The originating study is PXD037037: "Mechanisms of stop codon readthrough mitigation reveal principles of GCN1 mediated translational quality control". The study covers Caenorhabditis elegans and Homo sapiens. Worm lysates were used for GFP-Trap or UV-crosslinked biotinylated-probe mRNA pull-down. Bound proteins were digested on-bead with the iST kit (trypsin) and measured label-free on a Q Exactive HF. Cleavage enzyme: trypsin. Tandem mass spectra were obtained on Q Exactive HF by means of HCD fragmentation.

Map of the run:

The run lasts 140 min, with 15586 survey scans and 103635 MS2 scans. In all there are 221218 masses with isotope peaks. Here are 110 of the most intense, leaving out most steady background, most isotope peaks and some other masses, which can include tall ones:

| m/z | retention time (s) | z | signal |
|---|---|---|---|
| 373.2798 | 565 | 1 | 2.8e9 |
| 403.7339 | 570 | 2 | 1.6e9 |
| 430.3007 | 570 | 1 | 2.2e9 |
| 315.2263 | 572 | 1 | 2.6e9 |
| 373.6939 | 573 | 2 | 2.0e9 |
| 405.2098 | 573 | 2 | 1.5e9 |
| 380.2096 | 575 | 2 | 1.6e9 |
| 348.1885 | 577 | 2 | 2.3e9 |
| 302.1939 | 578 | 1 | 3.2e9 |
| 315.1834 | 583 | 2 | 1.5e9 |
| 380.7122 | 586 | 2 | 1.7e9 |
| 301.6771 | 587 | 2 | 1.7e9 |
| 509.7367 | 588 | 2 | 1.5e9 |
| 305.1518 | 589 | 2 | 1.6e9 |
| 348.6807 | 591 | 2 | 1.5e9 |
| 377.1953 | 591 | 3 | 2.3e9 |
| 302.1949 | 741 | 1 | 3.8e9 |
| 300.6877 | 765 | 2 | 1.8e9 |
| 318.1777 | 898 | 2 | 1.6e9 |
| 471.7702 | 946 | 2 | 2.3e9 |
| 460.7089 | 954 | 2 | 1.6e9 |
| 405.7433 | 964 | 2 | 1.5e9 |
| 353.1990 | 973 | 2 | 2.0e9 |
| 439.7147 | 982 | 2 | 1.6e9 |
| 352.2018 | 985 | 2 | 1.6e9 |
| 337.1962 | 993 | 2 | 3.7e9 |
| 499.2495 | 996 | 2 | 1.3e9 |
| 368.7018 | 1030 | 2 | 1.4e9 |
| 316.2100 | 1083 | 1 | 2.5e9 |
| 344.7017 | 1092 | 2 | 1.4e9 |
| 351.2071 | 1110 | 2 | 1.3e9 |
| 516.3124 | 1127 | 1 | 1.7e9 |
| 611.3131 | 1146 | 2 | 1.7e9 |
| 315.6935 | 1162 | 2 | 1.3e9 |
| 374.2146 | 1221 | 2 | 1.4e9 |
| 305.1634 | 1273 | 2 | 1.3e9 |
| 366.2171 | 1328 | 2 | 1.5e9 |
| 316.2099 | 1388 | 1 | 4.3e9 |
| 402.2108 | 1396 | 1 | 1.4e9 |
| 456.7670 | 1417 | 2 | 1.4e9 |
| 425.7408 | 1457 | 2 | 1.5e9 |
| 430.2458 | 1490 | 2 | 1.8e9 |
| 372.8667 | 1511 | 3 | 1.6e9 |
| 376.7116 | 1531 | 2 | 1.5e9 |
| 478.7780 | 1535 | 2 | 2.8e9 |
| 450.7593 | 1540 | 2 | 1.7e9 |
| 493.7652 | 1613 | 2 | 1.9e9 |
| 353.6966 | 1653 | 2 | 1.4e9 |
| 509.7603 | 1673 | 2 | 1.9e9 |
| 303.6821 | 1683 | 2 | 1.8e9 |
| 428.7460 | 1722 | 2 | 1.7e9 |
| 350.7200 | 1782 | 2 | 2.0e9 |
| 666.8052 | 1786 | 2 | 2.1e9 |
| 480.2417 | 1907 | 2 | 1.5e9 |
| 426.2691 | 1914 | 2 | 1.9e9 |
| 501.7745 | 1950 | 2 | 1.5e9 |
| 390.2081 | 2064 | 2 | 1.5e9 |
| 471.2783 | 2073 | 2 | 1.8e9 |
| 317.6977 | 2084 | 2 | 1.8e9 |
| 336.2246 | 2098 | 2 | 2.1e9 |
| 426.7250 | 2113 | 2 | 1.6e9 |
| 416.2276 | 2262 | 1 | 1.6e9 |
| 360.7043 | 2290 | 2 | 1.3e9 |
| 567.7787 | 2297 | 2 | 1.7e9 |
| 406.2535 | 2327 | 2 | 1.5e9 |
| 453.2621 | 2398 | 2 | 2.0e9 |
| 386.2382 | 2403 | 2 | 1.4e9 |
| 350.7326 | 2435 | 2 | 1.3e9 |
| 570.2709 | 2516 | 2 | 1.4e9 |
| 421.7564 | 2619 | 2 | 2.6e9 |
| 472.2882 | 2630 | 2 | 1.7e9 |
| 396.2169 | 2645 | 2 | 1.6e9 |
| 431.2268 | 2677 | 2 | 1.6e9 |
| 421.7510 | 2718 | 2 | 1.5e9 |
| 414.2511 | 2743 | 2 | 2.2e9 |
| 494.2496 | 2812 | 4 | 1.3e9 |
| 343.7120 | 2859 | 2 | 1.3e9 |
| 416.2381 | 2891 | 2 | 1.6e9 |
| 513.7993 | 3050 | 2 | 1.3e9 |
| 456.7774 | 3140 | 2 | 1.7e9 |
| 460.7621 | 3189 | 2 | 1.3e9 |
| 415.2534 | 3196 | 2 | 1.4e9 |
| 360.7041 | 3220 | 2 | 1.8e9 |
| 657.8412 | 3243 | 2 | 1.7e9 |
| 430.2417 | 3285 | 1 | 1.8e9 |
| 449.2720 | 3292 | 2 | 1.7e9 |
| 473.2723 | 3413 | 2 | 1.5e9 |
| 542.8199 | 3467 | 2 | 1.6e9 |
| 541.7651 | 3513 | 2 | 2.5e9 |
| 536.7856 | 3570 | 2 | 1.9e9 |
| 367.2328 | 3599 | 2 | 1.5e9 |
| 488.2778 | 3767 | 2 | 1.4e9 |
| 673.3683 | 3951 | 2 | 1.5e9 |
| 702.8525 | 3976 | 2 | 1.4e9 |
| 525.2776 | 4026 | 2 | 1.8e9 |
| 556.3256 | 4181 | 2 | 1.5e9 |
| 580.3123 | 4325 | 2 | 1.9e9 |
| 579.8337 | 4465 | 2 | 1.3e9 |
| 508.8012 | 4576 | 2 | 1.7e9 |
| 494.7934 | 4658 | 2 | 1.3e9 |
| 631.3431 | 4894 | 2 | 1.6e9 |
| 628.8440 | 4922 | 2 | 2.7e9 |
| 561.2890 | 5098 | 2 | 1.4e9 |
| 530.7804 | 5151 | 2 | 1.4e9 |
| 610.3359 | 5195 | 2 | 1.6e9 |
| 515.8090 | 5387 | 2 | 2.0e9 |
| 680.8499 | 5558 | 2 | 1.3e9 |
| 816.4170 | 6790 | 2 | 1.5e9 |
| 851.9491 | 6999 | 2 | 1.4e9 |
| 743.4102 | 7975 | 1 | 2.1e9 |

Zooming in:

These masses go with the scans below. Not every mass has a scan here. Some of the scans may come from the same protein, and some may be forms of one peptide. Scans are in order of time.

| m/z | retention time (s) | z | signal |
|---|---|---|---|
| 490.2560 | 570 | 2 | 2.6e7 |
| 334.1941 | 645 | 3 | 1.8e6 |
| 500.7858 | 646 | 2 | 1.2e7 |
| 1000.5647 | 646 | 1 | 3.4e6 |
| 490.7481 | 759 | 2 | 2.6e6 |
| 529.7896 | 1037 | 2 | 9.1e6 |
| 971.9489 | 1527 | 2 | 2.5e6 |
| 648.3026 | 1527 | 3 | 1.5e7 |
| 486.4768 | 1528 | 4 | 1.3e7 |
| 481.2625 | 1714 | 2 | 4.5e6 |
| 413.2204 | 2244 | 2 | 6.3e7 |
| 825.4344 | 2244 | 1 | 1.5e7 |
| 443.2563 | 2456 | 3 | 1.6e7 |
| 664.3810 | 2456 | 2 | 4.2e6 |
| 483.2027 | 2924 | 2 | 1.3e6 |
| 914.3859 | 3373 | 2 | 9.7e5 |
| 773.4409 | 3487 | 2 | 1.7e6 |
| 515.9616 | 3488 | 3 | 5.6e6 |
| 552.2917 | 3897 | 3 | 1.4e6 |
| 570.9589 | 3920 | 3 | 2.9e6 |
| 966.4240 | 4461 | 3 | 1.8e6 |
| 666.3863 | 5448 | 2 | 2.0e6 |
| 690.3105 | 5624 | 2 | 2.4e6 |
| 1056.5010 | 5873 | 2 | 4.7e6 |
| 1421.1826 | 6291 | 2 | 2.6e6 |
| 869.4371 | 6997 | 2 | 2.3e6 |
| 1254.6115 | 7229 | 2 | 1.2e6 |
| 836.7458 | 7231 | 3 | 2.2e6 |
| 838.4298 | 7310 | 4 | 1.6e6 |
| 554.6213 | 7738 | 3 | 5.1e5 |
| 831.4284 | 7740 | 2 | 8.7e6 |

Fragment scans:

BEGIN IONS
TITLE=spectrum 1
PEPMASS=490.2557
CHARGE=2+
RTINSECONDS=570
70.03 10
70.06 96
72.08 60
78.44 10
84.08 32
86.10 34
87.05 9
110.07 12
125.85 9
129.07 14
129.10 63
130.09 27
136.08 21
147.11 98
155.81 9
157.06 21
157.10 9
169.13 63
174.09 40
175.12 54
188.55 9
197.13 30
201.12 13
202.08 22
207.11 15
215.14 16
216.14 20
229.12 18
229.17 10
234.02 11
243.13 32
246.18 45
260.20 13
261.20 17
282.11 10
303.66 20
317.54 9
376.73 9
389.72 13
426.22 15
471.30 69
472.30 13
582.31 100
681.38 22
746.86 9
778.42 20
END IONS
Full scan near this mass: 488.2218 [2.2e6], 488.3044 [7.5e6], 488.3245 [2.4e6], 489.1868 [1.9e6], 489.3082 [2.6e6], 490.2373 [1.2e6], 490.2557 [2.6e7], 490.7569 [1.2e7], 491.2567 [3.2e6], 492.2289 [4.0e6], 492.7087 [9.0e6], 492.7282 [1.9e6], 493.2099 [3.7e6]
Candidate: NSPVGVNHR 98%
From: Mitochondrial import inner membrane translocase subunit Tim17-A (TIMM17A, Q99595, Homo sapiens)
What each peak is: imm(P) = 70.06, imm(V) = 72.08, a1 = 87.05, imm(H) = 110.07, a2 = 174.09, y1 = 175.12, b2 = 202.08, b3-NH3 = 282.11, y7++ = 389.72, y3 = 426.22, y5 = 582.31, y6 = 681.38, y7 = 778.42

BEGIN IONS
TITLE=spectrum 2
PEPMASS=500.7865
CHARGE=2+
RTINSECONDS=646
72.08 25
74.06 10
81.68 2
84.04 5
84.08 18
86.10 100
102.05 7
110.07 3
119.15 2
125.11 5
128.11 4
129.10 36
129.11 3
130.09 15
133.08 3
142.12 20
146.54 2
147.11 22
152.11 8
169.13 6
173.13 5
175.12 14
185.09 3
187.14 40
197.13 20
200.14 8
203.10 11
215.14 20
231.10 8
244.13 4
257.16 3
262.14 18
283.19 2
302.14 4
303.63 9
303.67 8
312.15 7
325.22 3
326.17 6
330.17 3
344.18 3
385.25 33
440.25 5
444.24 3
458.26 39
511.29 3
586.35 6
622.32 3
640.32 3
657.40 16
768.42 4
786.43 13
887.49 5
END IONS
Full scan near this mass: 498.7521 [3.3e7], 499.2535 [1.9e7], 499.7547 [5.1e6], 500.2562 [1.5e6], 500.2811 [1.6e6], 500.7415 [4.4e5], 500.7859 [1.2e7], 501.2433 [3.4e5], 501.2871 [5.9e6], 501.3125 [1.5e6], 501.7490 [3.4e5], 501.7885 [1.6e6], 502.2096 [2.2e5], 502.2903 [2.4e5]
Candidate: LTEAKPVDK 99%
From: Large ribosomal subunit protein bL12m (MRPL12, P52815, Homo sapiens)
What each peak is: imm(V) = 72.08, imm(T) = 74.06, imm(E-H2O) = 84.04, imm(K-NH3) = 84.08, imm(L/I) = 86.10, imm(E) = 102.05, y1-H2O = 129.10, y1-NH3 = 130.09, y1 = 147.11, a2 = 187.14, b2-H2O = 197.13, AK internal = 200.14, TE-CO internal = 203.10, b2 = 215.14, TE internal = 231.10, y2-H2O = 244.13, y2 = 262.14, TEA internal = 302.14, PVD internal = 312.15, KPV internal = 325.22, b3-H2O = 326.17, b3 = 344.18, y4-H2O = 440.25, y8++ = 444.24, y4 = 458.26, y5 = 586.35, y6 = 657.40, y7-H2O = 768.42, y7 = 786.43, y8 = 887.49

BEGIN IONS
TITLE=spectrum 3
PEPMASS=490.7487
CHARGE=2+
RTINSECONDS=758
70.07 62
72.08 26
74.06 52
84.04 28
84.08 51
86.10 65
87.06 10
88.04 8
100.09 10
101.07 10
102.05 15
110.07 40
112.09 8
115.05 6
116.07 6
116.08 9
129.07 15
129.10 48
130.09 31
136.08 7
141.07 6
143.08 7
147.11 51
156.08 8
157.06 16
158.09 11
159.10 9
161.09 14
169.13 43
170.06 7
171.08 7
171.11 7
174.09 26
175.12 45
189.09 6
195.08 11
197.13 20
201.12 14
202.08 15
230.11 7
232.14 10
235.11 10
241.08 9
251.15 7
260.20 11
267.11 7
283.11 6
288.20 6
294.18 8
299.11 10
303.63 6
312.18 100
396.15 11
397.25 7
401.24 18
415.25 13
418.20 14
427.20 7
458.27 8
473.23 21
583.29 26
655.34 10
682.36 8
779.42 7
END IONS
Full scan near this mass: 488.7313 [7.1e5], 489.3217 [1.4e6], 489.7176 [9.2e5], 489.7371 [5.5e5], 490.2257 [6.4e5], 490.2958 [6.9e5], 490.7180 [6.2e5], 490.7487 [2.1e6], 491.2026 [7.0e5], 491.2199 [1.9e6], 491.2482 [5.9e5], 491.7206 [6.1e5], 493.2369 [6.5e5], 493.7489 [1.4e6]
Against scan 1, this peptide measures about 0.99 Da heavier. Recurring here: scan 1's b2 and y1. Moved by the same mass: that scan's y3 to 427.20, y5 to 583.29, y6 to 682.36, y7 to 779.42.
Candidate: NSPVGVN[Deamidated]HR 99%
From: Mitochondrial import inner membrane translocase subunit Tim17-A (TIMM17A, Q99595, Homo sapiens)
What each peak is: imm(P) = 70.07, imm(V) = 72.08, a1 = 87.06, imm(H) = 110.07, imm(R-NH3) = 112.09, y1-NH3 = 158.09, a2 = 174.09, y1 = 175.12, b2 = 202.08, y2 = 312.18, y3 = 427.20, y5 = 583.29, y6 = 682.36, y7 = 779.42

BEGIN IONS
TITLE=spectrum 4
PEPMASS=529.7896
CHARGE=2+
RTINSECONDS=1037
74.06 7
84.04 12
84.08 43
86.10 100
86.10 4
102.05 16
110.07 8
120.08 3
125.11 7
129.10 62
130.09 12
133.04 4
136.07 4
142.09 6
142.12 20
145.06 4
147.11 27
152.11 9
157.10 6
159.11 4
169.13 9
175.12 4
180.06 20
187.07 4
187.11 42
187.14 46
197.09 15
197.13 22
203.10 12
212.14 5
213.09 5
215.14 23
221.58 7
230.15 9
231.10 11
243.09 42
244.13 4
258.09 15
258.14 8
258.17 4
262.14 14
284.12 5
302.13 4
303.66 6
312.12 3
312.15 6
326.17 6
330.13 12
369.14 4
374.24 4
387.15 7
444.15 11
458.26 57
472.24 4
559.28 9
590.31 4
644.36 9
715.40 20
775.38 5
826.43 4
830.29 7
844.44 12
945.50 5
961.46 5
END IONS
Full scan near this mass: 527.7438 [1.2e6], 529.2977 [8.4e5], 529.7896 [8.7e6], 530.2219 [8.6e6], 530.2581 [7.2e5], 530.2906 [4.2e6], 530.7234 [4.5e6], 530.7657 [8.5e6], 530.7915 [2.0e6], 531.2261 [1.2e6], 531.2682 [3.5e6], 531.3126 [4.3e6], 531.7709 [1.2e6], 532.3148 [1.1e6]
Relative to scan 2, this peptide measures about 58.01 Da heavier. Shared peaks include scan 2's b2, y1, y2 and y4. Shifted by that mass: that scan's y5 to 644.36, y6 to 715.40, y7 to 844.44.
Candidate: LTEAK[Carboxymethyl]PVDK 75%
From: Large ribosomal subunit protein bL12m (MRPL12, P52815, Homo sapiens), if the peptide is right
What each peak is: imm(T) = 74.06, imm(E-H2O) = 84.04, imm(K-NH3) = 84.08, imm(L/I) = 86.10, imm(E) = 102.05, y1-H2O = 129.10, y1-NH3 = 130.09, y1 = 147.11, a2 = 187.14, b2-H2O = 197.13, TE-CO internal = 203.10, TE-H2O internal = 213.09, b2 = 215.14, AK[Carboxymethyl]-CO internal = 230.15, TE internal = 231.10, y2-H2O = 244.13, AK[Carboxymethyl] internal = 258.14, y2 = 262.14, TEA-H2O internal = 284.12, TEA internal = 302.13, PVD internal = 312.15, b3-H2O = 326.17, y4 = 458.26, y5 = 644.36, y6 = 715.40, y7-H2O = 826.43, y7 = 844.44

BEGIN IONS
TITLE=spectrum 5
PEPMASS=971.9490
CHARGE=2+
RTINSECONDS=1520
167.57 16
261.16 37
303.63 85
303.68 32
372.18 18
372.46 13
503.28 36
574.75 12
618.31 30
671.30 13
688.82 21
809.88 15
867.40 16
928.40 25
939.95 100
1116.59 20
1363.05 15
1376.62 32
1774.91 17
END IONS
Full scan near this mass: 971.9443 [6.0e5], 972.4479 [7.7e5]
Candidate: VANDRDQEM[Oxidation]HIDLENK 90%
From: Pre-mRNA-splicing factor CWC22 homolog (CWC22, Q9HCG8, Homo sapiens)
What each peak is: y2 = 261.16, y3-H2O = 372.18, y4 = 503.28, y5 = 618.31, b6 = 671.30, b8 = 928.40, precursor-CH4SO++ = 939.95

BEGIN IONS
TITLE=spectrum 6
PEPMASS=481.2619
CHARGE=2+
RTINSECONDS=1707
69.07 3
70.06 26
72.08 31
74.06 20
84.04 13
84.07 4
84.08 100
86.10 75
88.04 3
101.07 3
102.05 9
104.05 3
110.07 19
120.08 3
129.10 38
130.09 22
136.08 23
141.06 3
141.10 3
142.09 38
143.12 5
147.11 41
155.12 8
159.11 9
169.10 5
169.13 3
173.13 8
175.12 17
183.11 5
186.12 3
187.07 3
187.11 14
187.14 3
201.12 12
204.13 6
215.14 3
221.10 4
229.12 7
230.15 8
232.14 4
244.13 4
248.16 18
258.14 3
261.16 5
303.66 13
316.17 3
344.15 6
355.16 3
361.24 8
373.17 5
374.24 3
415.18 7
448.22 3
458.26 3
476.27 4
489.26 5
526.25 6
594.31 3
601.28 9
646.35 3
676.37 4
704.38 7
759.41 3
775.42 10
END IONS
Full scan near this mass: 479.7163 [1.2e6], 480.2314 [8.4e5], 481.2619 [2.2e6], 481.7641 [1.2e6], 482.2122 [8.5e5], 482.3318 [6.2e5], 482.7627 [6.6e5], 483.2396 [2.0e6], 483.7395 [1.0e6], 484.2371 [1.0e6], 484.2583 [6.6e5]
Candidate: KEVEDLTK 90% or EDKLDLTK 10%
Another sequence also explains some of the peaks.
From: Pericentrin (PCNT, O95613, Homo sapiens)
What each peak is for the first candidate: imm(V) = 72.08, imm(T) = 74.06, imm(E-H2O) = 84.04, imm(K-NH3) = 84.08, imm(L/I) = 86.10, imm(D) = 88.04, imm(E) = 102.05, y1-H2O = 129.10, y1-NH3 = 130.09, y1 = 147.11, a2 = 230.15, y2 = 248.16, b2 = 258.14, VED internal = 344.15, y3 = 361.24, y4-H2O = 458.26, y4 = 476.27, b5 = 601.28, y6 = 704.38

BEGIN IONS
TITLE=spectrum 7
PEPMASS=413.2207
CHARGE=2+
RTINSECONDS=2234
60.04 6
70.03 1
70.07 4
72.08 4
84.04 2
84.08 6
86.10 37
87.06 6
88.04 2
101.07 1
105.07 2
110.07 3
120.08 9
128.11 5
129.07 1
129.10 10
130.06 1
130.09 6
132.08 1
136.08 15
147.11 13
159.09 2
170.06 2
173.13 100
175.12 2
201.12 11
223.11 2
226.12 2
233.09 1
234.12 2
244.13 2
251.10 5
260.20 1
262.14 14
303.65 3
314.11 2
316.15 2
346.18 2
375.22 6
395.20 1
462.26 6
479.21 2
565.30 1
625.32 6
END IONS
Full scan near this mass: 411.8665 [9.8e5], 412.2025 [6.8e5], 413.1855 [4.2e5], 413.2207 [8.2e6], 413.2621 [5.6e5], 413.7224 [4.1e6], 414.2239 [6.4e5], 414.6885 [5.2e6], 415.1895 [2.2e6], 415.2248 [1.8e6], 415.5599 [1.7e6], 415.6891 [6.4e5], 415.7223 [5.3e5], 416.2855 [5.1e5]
Candidate: SIYSLDK 99%
From: Large ribosomal subunit protein mL62 (MRPL58, Q14197, Homo sapiens)
What each peak is: a1 = 60.04, imm(K-NH3) = 84.08, imm(L/I) = 86.10, imm(D) = 88.04, y1-H2O = 129.10, y1-NH3 = 130.09, imm(Y) = 136.08, y1 = 147.11, a2 = 173.13, b2 = 201.12, YS-CO internal = 223.11, YS-H2O internal = 233.09, y2-H2O = 244.13, YS internal = 251.10, y2 = 262.14, SLD internal = 316.15, b3-H2O = 346.18, y3 = 375.22, y4 = 462.26, YSLD internal = 479.21, y5 = 625.32

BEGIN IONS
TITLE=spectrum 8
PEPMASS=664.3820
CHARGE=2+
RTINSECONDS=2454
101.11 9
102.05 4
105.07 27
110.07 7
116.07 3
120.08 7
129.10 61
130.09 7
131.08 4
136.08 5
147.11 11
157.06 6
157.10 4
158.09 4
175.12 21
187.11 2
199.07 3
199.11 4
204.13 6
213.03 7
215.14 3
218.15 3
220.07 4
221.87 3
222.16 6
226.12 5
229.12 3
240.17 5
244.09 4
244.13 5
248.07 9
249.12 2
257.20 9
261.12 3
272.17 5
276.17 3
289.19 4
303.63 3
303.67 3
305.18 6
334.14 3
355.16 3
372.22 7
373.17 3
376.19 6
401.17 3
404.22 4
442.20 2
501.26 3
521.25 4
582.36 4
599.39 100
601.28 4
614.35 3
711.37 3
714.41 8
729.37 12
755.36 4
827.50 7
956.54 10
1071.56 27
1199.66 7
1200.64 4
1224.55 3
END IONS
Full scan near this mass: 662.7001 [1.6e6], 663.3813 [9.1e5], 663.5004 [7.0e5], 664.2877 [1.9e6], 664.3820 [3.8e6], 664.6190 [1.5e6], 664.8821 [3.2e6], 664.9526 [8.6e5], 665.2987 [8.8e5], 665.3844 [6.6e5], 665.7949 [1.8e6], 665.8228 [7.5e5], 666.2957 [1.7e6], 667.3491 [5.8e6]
Candidate: KKDELDPLLTR 99%
From: Pre-mRNA-splicing factor CWC22 homolog (CWC22, Q9HCG8, Homo sapiens)
What each peak is: a1 = 101.11, imm(E) = 102.05, y1-NH3 = 158.09, y1 = 175.12, LT internal = 215.14, LD internal = 229.12, b2-NH3 = 240.17, KD internal = 244.13, b2 = 257.20, y2 = 276.17, KDE-H2O internal = 355.16, b3 = 372.22, KDE internal = 373.17, b4 = 501.26, y5-NH3 = 582.36, y5 = 599.39, b5 = 614.35, b6-H2O = 711.37, y6 = 714.41, b6 = 729.37, y7 = 827.50, y8 = 956.54, y9 = 1071.56, y10 = 1199.66

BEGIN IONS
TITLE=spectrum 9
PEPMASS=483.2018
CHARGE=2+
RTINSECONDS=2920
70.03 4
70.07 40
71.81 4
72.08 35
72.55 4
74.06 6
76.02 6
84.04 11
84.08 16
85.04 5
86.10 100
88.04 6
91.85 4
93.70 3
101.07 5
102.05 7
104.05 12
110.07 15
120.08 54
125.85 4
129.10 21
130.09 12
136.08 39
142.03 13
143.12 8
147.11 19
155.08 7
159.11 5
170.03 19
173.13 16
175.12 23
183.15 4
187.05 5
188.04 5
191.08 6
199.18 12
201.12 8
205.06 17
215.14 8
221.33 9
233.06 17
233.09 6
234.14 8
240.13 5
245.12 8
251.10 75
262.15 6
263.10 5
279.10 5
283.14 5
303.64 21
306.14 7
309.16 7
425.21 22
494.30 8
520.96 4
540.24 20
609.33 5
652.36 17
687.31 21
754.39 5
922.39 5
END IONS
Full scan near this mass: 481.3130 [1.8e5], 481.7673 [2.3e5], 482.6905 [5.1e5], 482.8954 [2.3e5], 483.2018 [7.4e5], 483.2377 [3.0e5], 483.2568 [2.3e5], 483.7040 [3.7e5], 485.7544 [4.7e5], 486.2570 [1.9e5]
Candidate: DYFDYSR 98%
From: Pre-mRNA-splicing factor CWC22 homolog (CWC22, Q9HCG8, Homo sapiens)
What each peak is: a1 = 88.04, imm(F) = 120.08, imm(Y) = 136.08, y1 = 175.12, y2-NH3 = 245.12, a2 = 251.10, y2 = 262.15, b2 = 279.10, y3 = 425.21, y4 = 540.24, y5 = 687.31

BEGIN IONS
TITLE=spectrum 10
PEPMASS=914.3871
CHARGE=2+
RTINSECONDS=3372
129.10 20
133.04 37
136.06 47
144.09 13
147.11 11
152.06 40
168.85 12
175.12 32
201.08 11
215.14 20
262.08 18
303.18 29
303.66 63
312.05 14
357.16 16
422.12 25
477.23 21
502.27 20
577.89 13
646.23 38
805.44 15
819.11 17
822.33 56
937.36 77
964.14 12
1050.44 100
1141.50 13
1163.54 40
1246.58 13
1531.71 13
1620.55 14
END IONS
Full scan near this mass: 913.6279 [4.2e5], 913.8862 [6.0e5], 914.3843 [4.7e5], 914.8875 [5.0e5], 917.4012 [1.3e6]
Candidate: ELC[Carbamidomethyl]NM[Oxidation]ILDC[Carbamidomethyl]C[Carbamidomethyl]AQQR picked at isotope +1 99%
From: Pre-mRNA-splicing factor CWC22 homolog (CWC22, Q9HCG8, Homo sapiens)
What each peak is: imm(C(cam)) = 133.04, y1 = 175.12, a2 = 215.14, NM[Oxidation] internal = 262.08, y2 = 303.18, C[Carbamidomethyl]NM[Oxidation] internal = 422.12, y4 = 502.27, b5-H2O = 646.23, y6 = 822.33, y7 = 937.36, y8 = 1050.44, y9 = 1163.54

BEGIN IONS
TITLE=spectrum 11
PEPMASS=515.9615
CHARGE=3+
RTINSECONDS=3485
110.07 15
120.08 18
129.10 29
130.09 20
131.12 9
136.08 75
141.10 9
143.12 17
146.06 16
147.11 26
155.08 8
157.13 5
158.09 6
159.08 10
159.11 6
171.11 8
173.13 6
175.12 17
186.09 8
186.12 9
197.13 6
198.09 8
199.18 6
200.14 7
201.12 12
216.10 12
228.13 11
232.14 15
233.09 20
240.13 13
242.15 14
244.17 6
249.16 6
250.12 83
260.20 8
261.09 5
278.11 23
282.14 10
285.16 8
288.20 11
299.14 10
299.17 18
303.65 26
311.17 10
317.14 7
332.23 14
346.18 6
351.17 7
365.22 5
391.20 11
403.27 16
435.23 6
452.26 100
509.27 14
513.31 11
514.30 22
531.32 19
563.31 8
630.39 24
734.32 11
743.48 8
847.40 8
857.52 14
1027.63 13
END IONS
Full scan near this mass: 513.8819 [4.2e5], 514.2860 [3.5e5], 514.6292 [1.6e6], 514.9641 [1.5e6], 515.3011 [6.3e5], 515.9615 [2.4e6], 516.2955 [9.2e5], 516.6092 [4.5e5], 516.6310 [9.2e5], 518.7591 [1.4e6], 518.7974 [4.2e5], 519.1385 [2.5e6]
Candidate: NYIQGINLVQAK[Carbamidomethyl]K 90%
From: Large ribosomal subunit protein bL12m (MRPL12, P52815, Homo sapiens)
What each peak is: y1-H2O = 129.10, y1-NH3 = 130.09, imm(Y) = 136.08, y1 = 147.11, a2 = 250.12, b2-NH3 = 261.09, b2 = 278.11, GIN internal = 285.16, IQG internal = 299.17, y2 = 332.23, b3 = 391.20, y3 = 403.27, y4-H2O = 513.31, y4-NH3 = 514.30, y4 = 531.32, y5 = 630.39, y6 = 743.48, y7 = 857.52, y9 = 1027.63

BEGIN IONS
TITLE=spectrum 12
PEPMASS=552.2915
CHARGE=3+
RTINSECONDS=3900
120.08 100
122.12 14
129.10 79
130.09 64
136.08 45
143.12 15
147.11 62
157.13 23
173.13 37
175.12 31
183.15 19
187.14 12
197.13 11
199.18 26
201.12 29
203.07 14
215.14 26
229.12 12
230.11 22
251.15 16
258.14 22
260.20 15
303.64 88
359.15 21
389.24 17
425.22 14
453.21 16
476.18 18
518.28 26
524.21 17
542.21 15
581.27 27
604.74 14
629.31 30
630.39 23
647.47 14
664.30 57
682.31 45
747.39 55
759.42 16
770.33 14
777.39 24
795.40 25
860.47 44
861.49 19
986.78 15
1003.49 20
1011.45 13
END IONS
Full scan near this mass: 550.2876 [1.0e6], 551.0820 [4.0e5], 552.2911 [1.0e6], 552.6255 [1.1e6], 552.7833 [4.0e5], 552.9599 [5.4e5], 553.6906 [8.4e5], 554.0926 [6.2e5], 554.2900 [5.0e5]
Candidate: DSLHQTILTQELEK 99%
From: Pericentrin (PCNT, O95613, Homo sapiens)
What each peak is: y1-H2O = 129.10, y1-NH3 = 130.09, y1 = 147.11, b2 = 203.07, y2-H2O = 258.14, TQE internal = 359.15, y3 = 389.24, a4 = 425.22, b4 = 453.21, y4 = 518.28, b5 = 581.27, y5-NH3 = 629.31, b6-H2O = 664.30, b6 = 682.31, y6 = 747.39, b7-H2O = 777.39, b7 = 795.40, y7 = 860.47

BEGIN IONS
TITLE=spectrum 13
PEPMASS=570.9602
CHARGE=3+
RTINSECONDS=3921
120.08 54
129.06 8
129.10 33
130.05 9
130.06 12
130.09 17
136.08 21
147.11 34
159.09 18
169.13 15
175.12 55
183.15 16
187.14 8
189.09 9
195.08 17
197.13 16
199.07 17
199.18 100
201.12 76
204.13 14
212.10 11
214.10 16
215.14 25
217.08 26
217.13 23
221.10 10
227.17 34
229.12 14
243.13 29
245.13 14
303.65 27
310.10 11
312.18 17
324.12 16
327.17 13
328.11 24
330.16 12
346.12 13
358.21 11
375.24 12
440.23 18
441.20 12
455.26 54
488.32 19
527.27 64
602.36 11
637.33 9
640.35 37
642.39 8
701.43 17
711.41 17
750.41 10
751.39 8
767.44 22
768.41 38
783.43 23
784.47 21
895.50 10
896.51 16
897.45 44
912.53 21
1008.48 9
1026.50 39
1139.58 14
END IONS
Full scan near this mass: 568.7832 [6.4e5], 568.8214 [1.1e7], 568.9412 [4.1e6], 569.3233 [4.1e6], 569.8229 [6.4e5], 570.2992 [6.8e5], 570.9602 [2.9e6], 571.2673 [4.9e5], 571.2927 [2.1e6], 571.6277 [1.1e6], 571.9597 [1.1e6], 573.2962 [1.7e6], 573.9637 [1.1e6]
Candidate: ILESELEEQLSQHR 99%
From: Pericentrin (PCNT, O95613, Homo sapiens)
What each peak is: y1 = 175.12, a2 = 199.18, b2 = 227.17, y2 = 312.18, ESE-H2O internal = 328.11, LES internal = 330.16, ESE internal = 346.12, y3 = 440.23, y4 = 527.27, y5 = 640.35, y6-H2O = 750.41, y6-NH3 = 751.39, y6 = 768.41, y7 = 897.45, y8-H2O = 1008.48, y8 = 1026.50, y9 = 1139.58

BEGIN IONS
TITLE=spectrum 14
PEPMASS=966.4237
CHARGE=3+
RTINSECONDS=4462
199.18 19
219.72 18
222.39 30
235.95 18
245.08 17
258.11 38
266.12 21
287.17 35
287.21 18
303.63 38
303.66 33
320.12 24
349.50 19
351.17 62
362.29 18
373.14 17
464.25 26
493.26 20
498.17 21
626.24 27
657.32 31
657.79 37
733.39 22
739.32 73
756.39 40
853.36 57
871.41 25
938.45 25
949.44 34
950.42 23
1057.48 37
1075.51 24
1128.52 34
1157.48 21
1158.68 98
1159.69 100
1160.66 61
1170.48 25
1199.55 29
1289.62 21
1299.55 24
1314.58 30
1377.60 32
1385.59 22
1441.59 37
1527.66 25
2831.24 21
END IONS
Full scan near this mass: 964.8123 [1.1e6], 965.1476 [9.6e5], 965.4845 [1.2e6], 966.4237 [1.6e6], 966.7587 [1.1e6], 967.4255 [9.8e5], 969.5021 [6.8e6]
Candidate: LREEEVDADAADAAAAEEEDGEFLGM[Oxidation]K 99%
From: Protein YIPF3 (YIPF3, Q9GZM5, Homo sapiens)
What each peak is: ADA internal = 258.11, y3-CH4SO = 287.17, y3 = 351.17, DADA internal = 373.14, y4 = 464.25, b5 = 657.32, b12++ = 657.79, b6 = 756.39, b7 = 871.41, b9 = 1057.48, b10 = 1128.52, y10 = 1170.48, b11 = 1199.55, y11 = 1299.55, b12 = 1314.58, b13 = 1385.59, y13 = 1441.59

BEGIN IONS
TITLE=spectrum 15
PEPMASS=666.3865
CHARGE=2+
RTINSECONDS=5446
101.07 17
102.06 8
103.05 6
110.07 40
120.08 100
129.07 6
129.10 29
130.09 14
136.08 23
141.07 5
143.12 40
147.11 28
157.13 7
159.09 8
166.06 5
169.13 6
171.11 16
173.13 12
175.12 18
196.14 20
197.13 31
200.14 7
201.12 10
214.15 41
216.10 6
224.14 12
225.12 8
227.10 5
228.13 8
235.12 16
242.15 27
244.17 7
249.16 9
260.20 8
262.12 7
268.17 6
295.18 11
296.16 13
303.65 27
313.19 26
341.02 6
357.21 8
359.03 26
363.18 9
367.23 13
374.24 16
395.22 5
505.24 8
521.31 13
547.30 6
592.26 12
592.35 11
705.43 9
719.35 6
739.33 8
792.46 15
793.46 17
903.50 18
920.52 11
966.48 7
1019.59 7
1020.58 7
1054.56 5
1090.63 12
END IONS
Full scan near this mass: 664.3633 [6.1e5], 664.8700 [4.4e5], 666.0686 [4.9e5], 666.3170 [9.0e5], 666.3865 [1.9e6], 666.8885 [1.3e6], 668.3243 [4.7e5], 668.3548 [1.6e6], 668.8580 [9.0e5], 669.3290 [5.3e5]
Candidate: QLAVQSLAFNLK 99%
From: Ubiquitin-conjugating enzyme E2 J2 (UBE2J2, Q8N2K1, Homo sapiens)
What each peak is: a1 = 101.07, imm(F) = 120.08, y1-H2O = 129.10, y1-NH3 = 130.09, AV-CO internal = 143.12, y1 = 147.11, AV internal = 171.11, SL-CO internal = 173.13, VQ-CO internal = 200.14, SL internal = 201.12, a2 = 214.15, QS internal = 216.10, b2-H2O = 224.14, b2-NH3 = 225.12, VQ internal = 228.13, b2 = 242.15, y2 = 260.20, FN internal = 262.12, b3-H2O = 295.18, b3-NH3 = 296.16, b3 = 313.19, y3-NH3 = 357.21, y3 = 374.24, b4-NH3 = 395.22, y4 = 521.31, y5 = 592.35, y6 = 705.43, y7 = 792.46, b8-H2O = 793.46, y8-NH3 = 903.50, y8 = 920.52, y9 = 1019.59, b10-H2O = 1054.56, y10 = 1090.63

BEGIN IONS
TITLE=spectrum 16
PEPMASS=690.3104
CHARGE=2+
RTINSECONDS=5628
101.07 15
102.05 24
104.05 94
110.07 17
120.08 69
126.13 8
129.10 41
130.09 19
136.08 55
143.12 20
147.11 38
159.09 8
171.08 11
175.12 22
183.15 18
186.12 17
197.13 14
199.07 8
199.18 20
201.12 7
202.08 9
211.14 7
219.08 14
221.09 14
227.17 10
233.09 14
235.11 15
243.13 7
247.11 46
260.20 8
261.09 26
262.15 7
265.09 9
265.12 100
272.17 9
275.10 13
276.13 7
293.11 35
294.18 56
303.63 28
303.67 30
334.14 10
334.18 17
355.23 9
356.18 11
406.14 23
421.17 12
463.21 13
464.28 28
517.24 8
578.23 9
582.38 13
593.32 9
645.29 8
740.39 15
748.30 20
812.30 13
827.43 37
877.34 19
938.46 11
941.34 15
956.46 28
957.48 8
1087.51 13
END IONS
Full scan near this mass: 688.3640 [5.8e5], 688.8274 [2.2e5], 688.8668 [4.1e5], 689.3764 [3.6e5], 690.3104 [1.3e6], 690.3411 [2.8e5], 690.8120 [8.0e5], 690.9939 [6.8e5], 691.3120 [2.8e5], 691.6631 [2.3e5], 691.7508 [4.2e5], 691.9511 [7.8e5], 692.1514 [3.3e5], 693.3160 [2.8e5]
Candidate: EYMESFEGIFK 99%
From: Pre-mRNA-splicing factor CWC22 homolog (CWC22, Q9HCG8, Homo sapiens)
What each peak is: a1 = 102.05, imm(M) = 104.05, imm(F) = 120.08, y1-H2O = 129.10, y1-NH3 = 130.09, imm(Y) = 136.08, y1 = 147.11, ME-CO internal = 233.09, SF internal = 235.11, ME internal = 261.09, a2 = 265.12, b2-H2O = 275.10, b2 = 293.11, y2 = 294.18, FEG internal = 334.14, b3-H2O = 406.14, y4 = 464.28, y5 = 593.32, y6 = 740.39, y7 = 827.43, y8-H2O = 938.46, y8 = 956.46, y9 = 1087.51

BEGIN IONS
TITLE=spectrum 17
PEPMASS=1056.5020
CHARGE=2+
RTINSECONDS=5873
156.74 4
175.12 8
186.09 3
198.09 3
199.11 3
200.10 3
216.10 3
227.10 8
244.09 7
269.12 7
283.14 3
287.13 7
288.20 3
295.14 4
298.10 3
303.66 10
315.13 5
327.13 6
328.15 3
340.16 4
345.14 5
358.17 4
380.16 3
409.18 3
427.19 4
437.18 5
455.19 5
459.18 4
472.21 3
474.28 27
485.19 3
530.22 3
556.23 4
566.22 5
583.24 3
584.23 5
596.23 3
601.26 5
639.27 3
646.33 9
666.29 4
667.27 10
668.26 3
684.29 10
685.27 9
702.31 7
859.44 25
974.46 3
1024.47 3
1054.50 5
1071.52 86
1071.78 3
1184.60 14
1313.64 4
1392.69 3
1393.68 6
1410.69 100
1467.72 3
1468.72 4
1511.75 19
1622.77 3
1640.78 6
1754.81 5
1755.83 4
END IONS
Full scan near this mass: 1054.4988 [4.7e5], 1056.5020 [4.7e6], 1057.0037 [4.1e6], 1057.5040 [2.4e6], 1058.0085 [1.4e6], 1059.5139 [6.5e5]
Candidate: AAGSANETPEIPDNVGDWLR 99%
From: Mitochondrial import receptor subunit TOM6 homolog (TOMM6, Q96B49, Homo sapiens)
What each peak is: y1 = 175.12, AN internal = 186.09, AGS-H2O internal = 198.09, TP internal = 199.11, b3 = 200.10, AGS internal = 216.10, PE internal = 227.10, NE internal = 244.09, b4-H2O = 269.12, b4 = 287.13, y2 = 288.20, ANE internal = 315.13, PDN internal = 327.13, ETP internal = 328.15, b5-H2O = 340.16, NET internal = 345.14, b5 = 358.17, b6-NH3 = 455.19, b6 = 472.21, y3 = 474.28, b7-H2O = 583.24, b7-NH3 = 584.23, b7 = 601.26, y5 = 646.33, b8-H2O = 684.29, b8-NH3 = 685.27, b8 = 702.31, y7 = 859.44, y8 = 974.46, b11-NH3 = 1024.47, y9-NH3 = 1054.50, y9 = 1071.52, y10 = 1184.60, y11 = 1313.64, y12-H2O = 1392.69, y12-NH3 = 1393.68, y12 = 1410.69, y13 = 1511.75, y14-H2O = 1622.77, y14 = 1640.78, y15 = 1754.81

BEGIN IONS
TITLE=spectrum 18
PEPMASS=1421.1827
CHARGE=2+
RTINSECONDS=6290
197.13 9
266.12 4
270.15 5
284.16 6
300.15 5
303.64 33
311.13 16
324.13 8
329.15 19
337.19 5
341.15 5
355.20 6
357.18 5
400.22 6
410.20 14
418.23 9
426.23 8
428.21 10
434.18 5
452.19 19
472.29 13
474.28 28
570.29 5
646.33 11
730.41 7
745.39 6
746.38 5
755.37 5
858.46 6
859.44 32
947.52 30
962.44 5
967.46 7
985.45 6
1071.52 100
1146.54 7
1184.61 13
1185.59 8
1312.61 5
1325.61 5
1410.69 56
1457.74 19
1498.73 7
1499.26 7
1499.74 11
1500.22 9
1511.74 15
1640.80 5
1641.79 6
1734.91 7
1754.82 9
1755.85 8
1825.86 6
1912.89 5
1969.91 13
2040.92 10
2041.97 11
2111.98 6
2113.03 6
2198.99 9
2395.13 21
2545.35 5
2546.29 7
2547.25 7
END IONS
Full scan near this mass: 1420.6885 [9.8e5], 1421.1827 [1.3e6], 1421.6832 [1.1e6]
Candidate: ASSTVPVSAAGSANETPEIPDNVGDWLR picked at isotope +1 99%
From: Mitochondrial import receptor subunit TOM6 homolog (TOMM6, Q96B49, Homo sapiens)
What each peak is: VP internal = 197.13, PVS internal = 284.16, b4-H2O = 329.15, PVSA internal = 355.20, PVSAA internal = 426.23, b5-H2O = 428.21, y3 = 474.28, y5 = 646.33, y6 = 745.39, y7 = 859.44, y18++ = 985.45, y9 = 1071.52, y10 = 1184.61, b15-NH3 = 1312.61, y12 = 1410.69, y13 = 1511.74, y14 = 1640.80, y15 = 1754.82, y16 = 1825.86, y17 = 1912.89, y18 = 1969.91, y19 = 2040.92, y20 = 2111.98, y21 = 2198.99, y23 = 2395.13

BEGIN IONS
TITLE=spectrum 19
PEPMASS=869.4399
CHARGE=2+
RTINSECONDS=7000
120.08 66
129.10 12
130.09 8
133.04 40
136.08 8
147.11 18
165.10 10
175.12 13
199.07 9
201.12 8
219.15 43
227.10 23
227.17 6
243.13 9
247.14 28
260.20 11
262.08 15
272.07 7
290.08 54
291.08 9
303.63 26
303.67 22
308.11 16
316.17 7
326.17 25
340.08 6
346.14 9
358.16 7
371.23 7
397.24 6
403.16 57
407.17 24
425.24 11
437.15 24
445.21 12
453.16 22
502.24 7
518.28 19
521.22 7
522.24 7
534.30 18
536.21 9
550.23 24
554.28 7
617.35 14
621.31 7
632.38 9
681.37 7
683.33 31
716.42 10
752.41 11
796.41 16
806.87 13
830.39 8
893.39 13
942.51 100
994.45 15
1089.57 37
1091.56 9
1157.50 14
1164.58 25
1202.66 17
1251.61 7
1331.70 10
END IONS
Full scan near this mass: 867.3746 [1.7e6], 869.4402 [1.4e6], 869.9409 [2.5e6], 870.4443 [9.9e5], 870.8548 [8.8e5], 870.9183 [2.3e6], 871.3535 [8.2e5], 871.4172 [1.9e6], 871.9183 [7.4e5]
Candidate: VFC[Carbamidomethyl]ELFPEVVEEIK 99%
From: Ubiquitin-conjugating enzyme E2 J2 (UBE2J2, Q8N2K1, Homo sapiens)
What each peak is: imm(F) = 120.08, y1-H2O = 129.10, y1-NH3 = 130.09, imm(C(cam)) = 133.04, y1 = 147.11, a2 = 219.15, b2 = 247.14, y2 = 260.20, PEV internal = 326.17, VEE internal = 358.16, C[Carbamidomethyl]EL internal = 403.16, b3 = 407.17, PEVV internal = 425.24, FC[Carbamidomethyl]E internal = 437.15, y4 = 518.28, b4 = 536.21, FC[Carbamidomethyl]EL internal = 550.23, PEVVE internal = 554.28, y5 = 617.35, y6 = 716.42, y8 = 942.51, y9 = 1089.57, y10 = 1202.66, y11 = 1331.70

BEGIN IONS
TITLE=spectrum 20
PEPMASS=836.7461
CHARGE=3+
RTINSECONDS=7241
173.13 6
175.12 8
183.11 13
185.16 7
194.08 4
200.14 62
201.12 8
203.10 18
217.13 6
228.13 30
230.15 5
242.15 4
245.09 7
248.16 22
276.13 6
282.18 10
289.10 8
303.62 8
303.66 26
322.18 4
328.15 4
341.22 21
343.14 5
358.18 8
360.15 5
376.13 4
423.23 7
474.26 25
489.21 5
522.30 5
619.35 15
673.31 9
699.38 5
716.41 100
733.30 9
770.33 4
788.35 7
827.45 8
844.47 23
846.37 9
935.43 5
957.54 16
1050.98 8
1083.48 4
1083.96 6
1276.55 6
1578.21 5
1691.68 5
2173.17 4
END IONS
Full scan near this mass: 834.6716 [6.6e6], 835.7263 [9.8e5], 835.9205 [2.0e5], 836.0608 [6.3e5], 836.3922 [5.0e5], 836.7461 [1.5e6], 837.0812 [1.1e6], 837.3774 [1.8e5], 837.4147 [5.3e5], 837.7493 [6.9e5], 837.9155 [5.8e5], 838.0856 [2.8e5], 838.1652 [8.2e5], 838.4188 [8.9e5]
Candidate: LSC[Carbamidomethyl]QPM[Oxidation]LSLDDFQLQPPVTFR 99%
From: Nucleoplasmin-3 (NPM3, O75607, Homo sapiens)
What each peak is: a2 = 173.13, y1 = 175.12, b2-H2O = 183.11, b2 = 201.12, QL internal = 242.15, PM[Oxidation] internal = 245.09, FQ internal = 276.13, C[Carbamidomethyl]Q internal = 289.10, y2 = 322.18, b3-H2O = 343.14, PM[Oxidation]L internal = 358.18, y3 = 423.23, b4 = 489.21, y4 = 522.30, y5 = 619.35, PM[Oxidation]LSLD internal = 673.31, y6-NH3 = 699.38, y6 = 716.41, b6 = 733.30, y7-NH3 = 827.45, y7 = 844.47, b7 = 846.37, y8 = 957.54, b11 = 1276.55

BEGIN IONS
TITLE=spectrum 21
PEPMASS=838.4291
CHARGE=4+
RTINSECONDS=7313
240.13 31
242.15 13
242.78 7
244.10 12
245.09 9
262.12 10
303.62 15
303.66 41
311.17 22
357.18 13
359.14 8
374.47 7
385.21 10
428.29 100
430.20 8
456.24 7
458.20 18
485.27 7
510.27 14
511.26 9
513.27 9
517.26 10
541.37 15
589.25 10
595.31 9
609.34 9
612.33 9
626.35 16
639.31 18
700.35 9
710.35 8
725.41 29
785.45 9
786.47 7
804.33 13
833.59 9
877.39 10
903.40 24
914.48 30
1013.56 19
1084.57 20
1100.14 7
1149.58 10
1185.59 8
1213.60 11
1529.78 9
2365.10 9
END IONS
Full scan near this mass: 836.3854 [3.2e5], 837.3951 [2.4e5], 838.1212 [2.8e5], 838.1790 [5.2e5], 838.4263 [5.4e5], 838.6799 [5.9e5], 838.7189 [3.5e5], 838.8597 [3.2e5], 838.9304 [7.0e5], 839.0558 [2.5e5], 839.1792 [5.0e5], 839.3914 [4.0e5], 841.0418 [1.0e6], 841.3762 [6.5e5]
Candidate: IQDVGLVPMGGVM[Oxidation]SGAVPAAAAQEAVEEDIPIAK picked at isotope +1 60% or IQDVGLVPM[Oxidation]GGVMSGAVPAAAAQEAVEEDIPIAK picked at isotope +1 30%
The peaks do not settle the modification site.
From: Large ribosomal subunit protein bL12m (MRPL12, P52815, Homo sapiens)
What each peak is for the first candidate: PAA internal = 240.13, b2 = 242.15, PAAA internal = 311.17, b3 = 357.18, DVGL internal = 385.21, y4 = 428.29, b4 = 456.24, a5 = 485.27, PAAAAQ internal = 510.27, b5 = 513.27, y5 = 541.37, PMGGVM[Oxidation] internal = 589.25, b6-NH3 = 609.34, b6 = 626.35, b7 = 725.41, y7 = 785.45, y8 = 914.48, y9 = 1013.56, y10 = 1084.57, b12-NH3 = 1149.58

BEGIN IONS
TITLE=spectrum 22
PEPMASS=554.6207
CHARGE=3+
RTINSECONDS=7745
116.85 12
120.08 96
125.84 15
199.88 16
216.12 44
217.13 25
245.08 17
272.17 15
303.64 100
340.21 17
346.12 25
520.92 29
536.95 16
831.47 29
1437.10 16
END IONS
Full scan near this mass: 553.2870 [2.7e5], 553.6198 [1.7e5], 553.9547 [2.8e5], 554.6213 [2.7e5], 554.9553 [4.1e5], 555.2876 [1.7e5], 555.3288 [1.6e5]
Candidate: DETLQPFFEGLLPR 90%
From: Pre-mRNA-splicing factor CWC22 homolog (CWC22, Q9HCG8, Homo sapiens)
What each peak is: imm(F) = 120.08, b2 = 245.08, y2 = 272.17, b3 = 346.12, y7 = 831.47

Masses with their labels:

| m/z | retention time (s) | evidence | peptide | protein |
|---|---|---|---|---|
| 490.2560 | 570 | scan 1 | NSPVGVNHR | TIMM17A |
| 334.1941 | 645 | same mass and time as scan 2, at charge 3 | LTEAKPVDK | MRPL12 |
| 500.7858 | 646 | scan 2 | LTEAKPVDK | MRPL12 |
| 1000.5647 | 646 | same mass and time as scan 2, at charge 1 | LTEAKPVDK | MRPL12 |
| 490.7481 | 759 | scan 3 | NSPVGVN[Deamidated]HR | TIMM17A |
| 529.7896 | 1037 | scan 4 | LTEAK[Carboxymethyl]PVDK (uncertain) | MRPL12, if the peptide is right |
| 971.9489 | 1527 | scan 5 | VANDRDQEM[Oxidation]HIDLENK | CWC22 |
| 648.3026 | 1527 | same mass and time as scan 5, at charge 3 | VANDRDQEM[Oxidation]HIDLENK | CWC22 |
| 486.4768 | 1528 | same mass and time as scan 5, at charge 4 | VANDRDQEM[Oxidation]HIDLENK | CWC22 |
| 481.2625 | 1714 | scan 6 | KEVEDLTK | PCNT |
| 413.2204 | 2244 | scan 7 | SIYSLDK | MRPL58 |
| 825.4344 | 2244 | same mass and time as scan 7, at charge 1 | SIYSLDK | MRPL58 |
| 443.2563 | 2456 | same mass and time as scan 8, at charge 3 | KKDELDPLLTR | CWC22 |
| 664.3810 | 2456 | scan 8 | KKDELDPLLTR | CWC22 |
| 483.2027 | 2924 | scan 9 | DYFDYSR | CWC22 |
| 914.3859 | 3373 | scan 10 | ELC[Carbamidomethyl]NM[Oxidation]ILDC[Carbamidomethyl]C[Carbamidomethyl]AQQR picked at isotope +1 | CWC22 |
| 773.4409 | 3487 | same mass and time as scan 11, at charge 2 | NYIQGINLVQAK[Carbamidomethyl]K | MRPL12 |
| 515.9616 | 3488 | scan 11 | NYIQGINLVQAK[Carbamidomethyl]K | MRPL12 |
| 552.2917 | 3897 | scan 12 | DSLHQTILTQELEK | PCNT |
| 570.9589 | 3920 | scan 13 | ILESELEEQLSQHR | PCNT |
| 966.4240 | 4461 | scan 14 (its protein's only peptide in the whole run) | LREEEVDADAADAAAAEEEDGEFLGM[Oxidation]K | YIPF3 (rests on one peptide) |
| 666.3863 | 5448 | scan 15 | QLAVQSLAFNLK | UBE2J2 |
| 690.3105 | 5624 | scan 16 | EYMESFEGIFK | CWC22 |
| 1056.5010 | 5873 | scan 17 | AAGSANETPEIPDNVGDWLR | TOMM6 |
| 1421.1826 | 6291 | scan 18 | ASSTVPVSAAGSANETPEIPDNVGDWLR picked at isotope +1 | TOMM6 |
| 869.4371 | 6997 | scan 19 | VFC[Carbamidomethyl]ELFPEVVEEIK | UBE2J2 |
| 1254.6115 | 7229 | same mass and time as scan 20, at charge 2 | LSC[Carbamidomethyl]QPM[Oxidation]LSLDDFQLQPPVTFR | NPM3 |
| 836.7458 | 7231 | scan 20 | LSC[Carbamidomethyl]QPM[Oxidation]LSLDDFQLQPPVTFR | NPM3 |
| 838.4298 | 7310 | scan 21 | IQDVGLVPMGGVM[Oxidation]SGAVPAAAAQEAVEEDIPIAK picked at isotope +1 (site uncertain) | MRPL12 |
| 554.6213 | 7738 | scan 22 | DETLQPFFEGLLPR | CWC22 |
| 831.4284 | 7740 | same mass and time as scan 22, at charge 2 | DETLQPFFEGLLPR | CWC22 |

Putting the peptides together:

- Scans 2, 11 and 21: 3 peptides of Large ribosomal subunit protein bL12m (MRPL12, P52815, Homo sapiens). These scans cover residues 92-125, 134-142 and 151-163 of its 198 residues. Scan 4 may belong here too.
- Scans 5, 8, 9, 10, 16 and 22: 6 peptides of Pre-mRNA-splicing factor CWC22 homolog (CWC22, Q9HCG8, Homo sapiens). These scans cover residues 44-50, 118-128, 488-501, 520-530, 605-618 and 800-815 of its 908 residues.
- Scans 6, 12 and 13: 3 peptides of Pericentrin (PCNT, O95613, Homo sapiens). These scans cover residues 1005-1018, 1409-1416 and 1438-1451 of its 3336 residues.
- Scans 15 and 19: 2 peptides of Ubiquitin-conjugating enzyme E2 J2 (UBE2J2, Q8N2K1, Homo sapiens). These scans cover residues 141-152 and 155-168 of its 259 residues.
- Scans 17 and 18: 2 peptides of Mitochondrial import receptor subunit TOM6 homolog (TOMM6, Q96B49, Homo sapiens). These scans cover residues 2-29 of its 74 residues.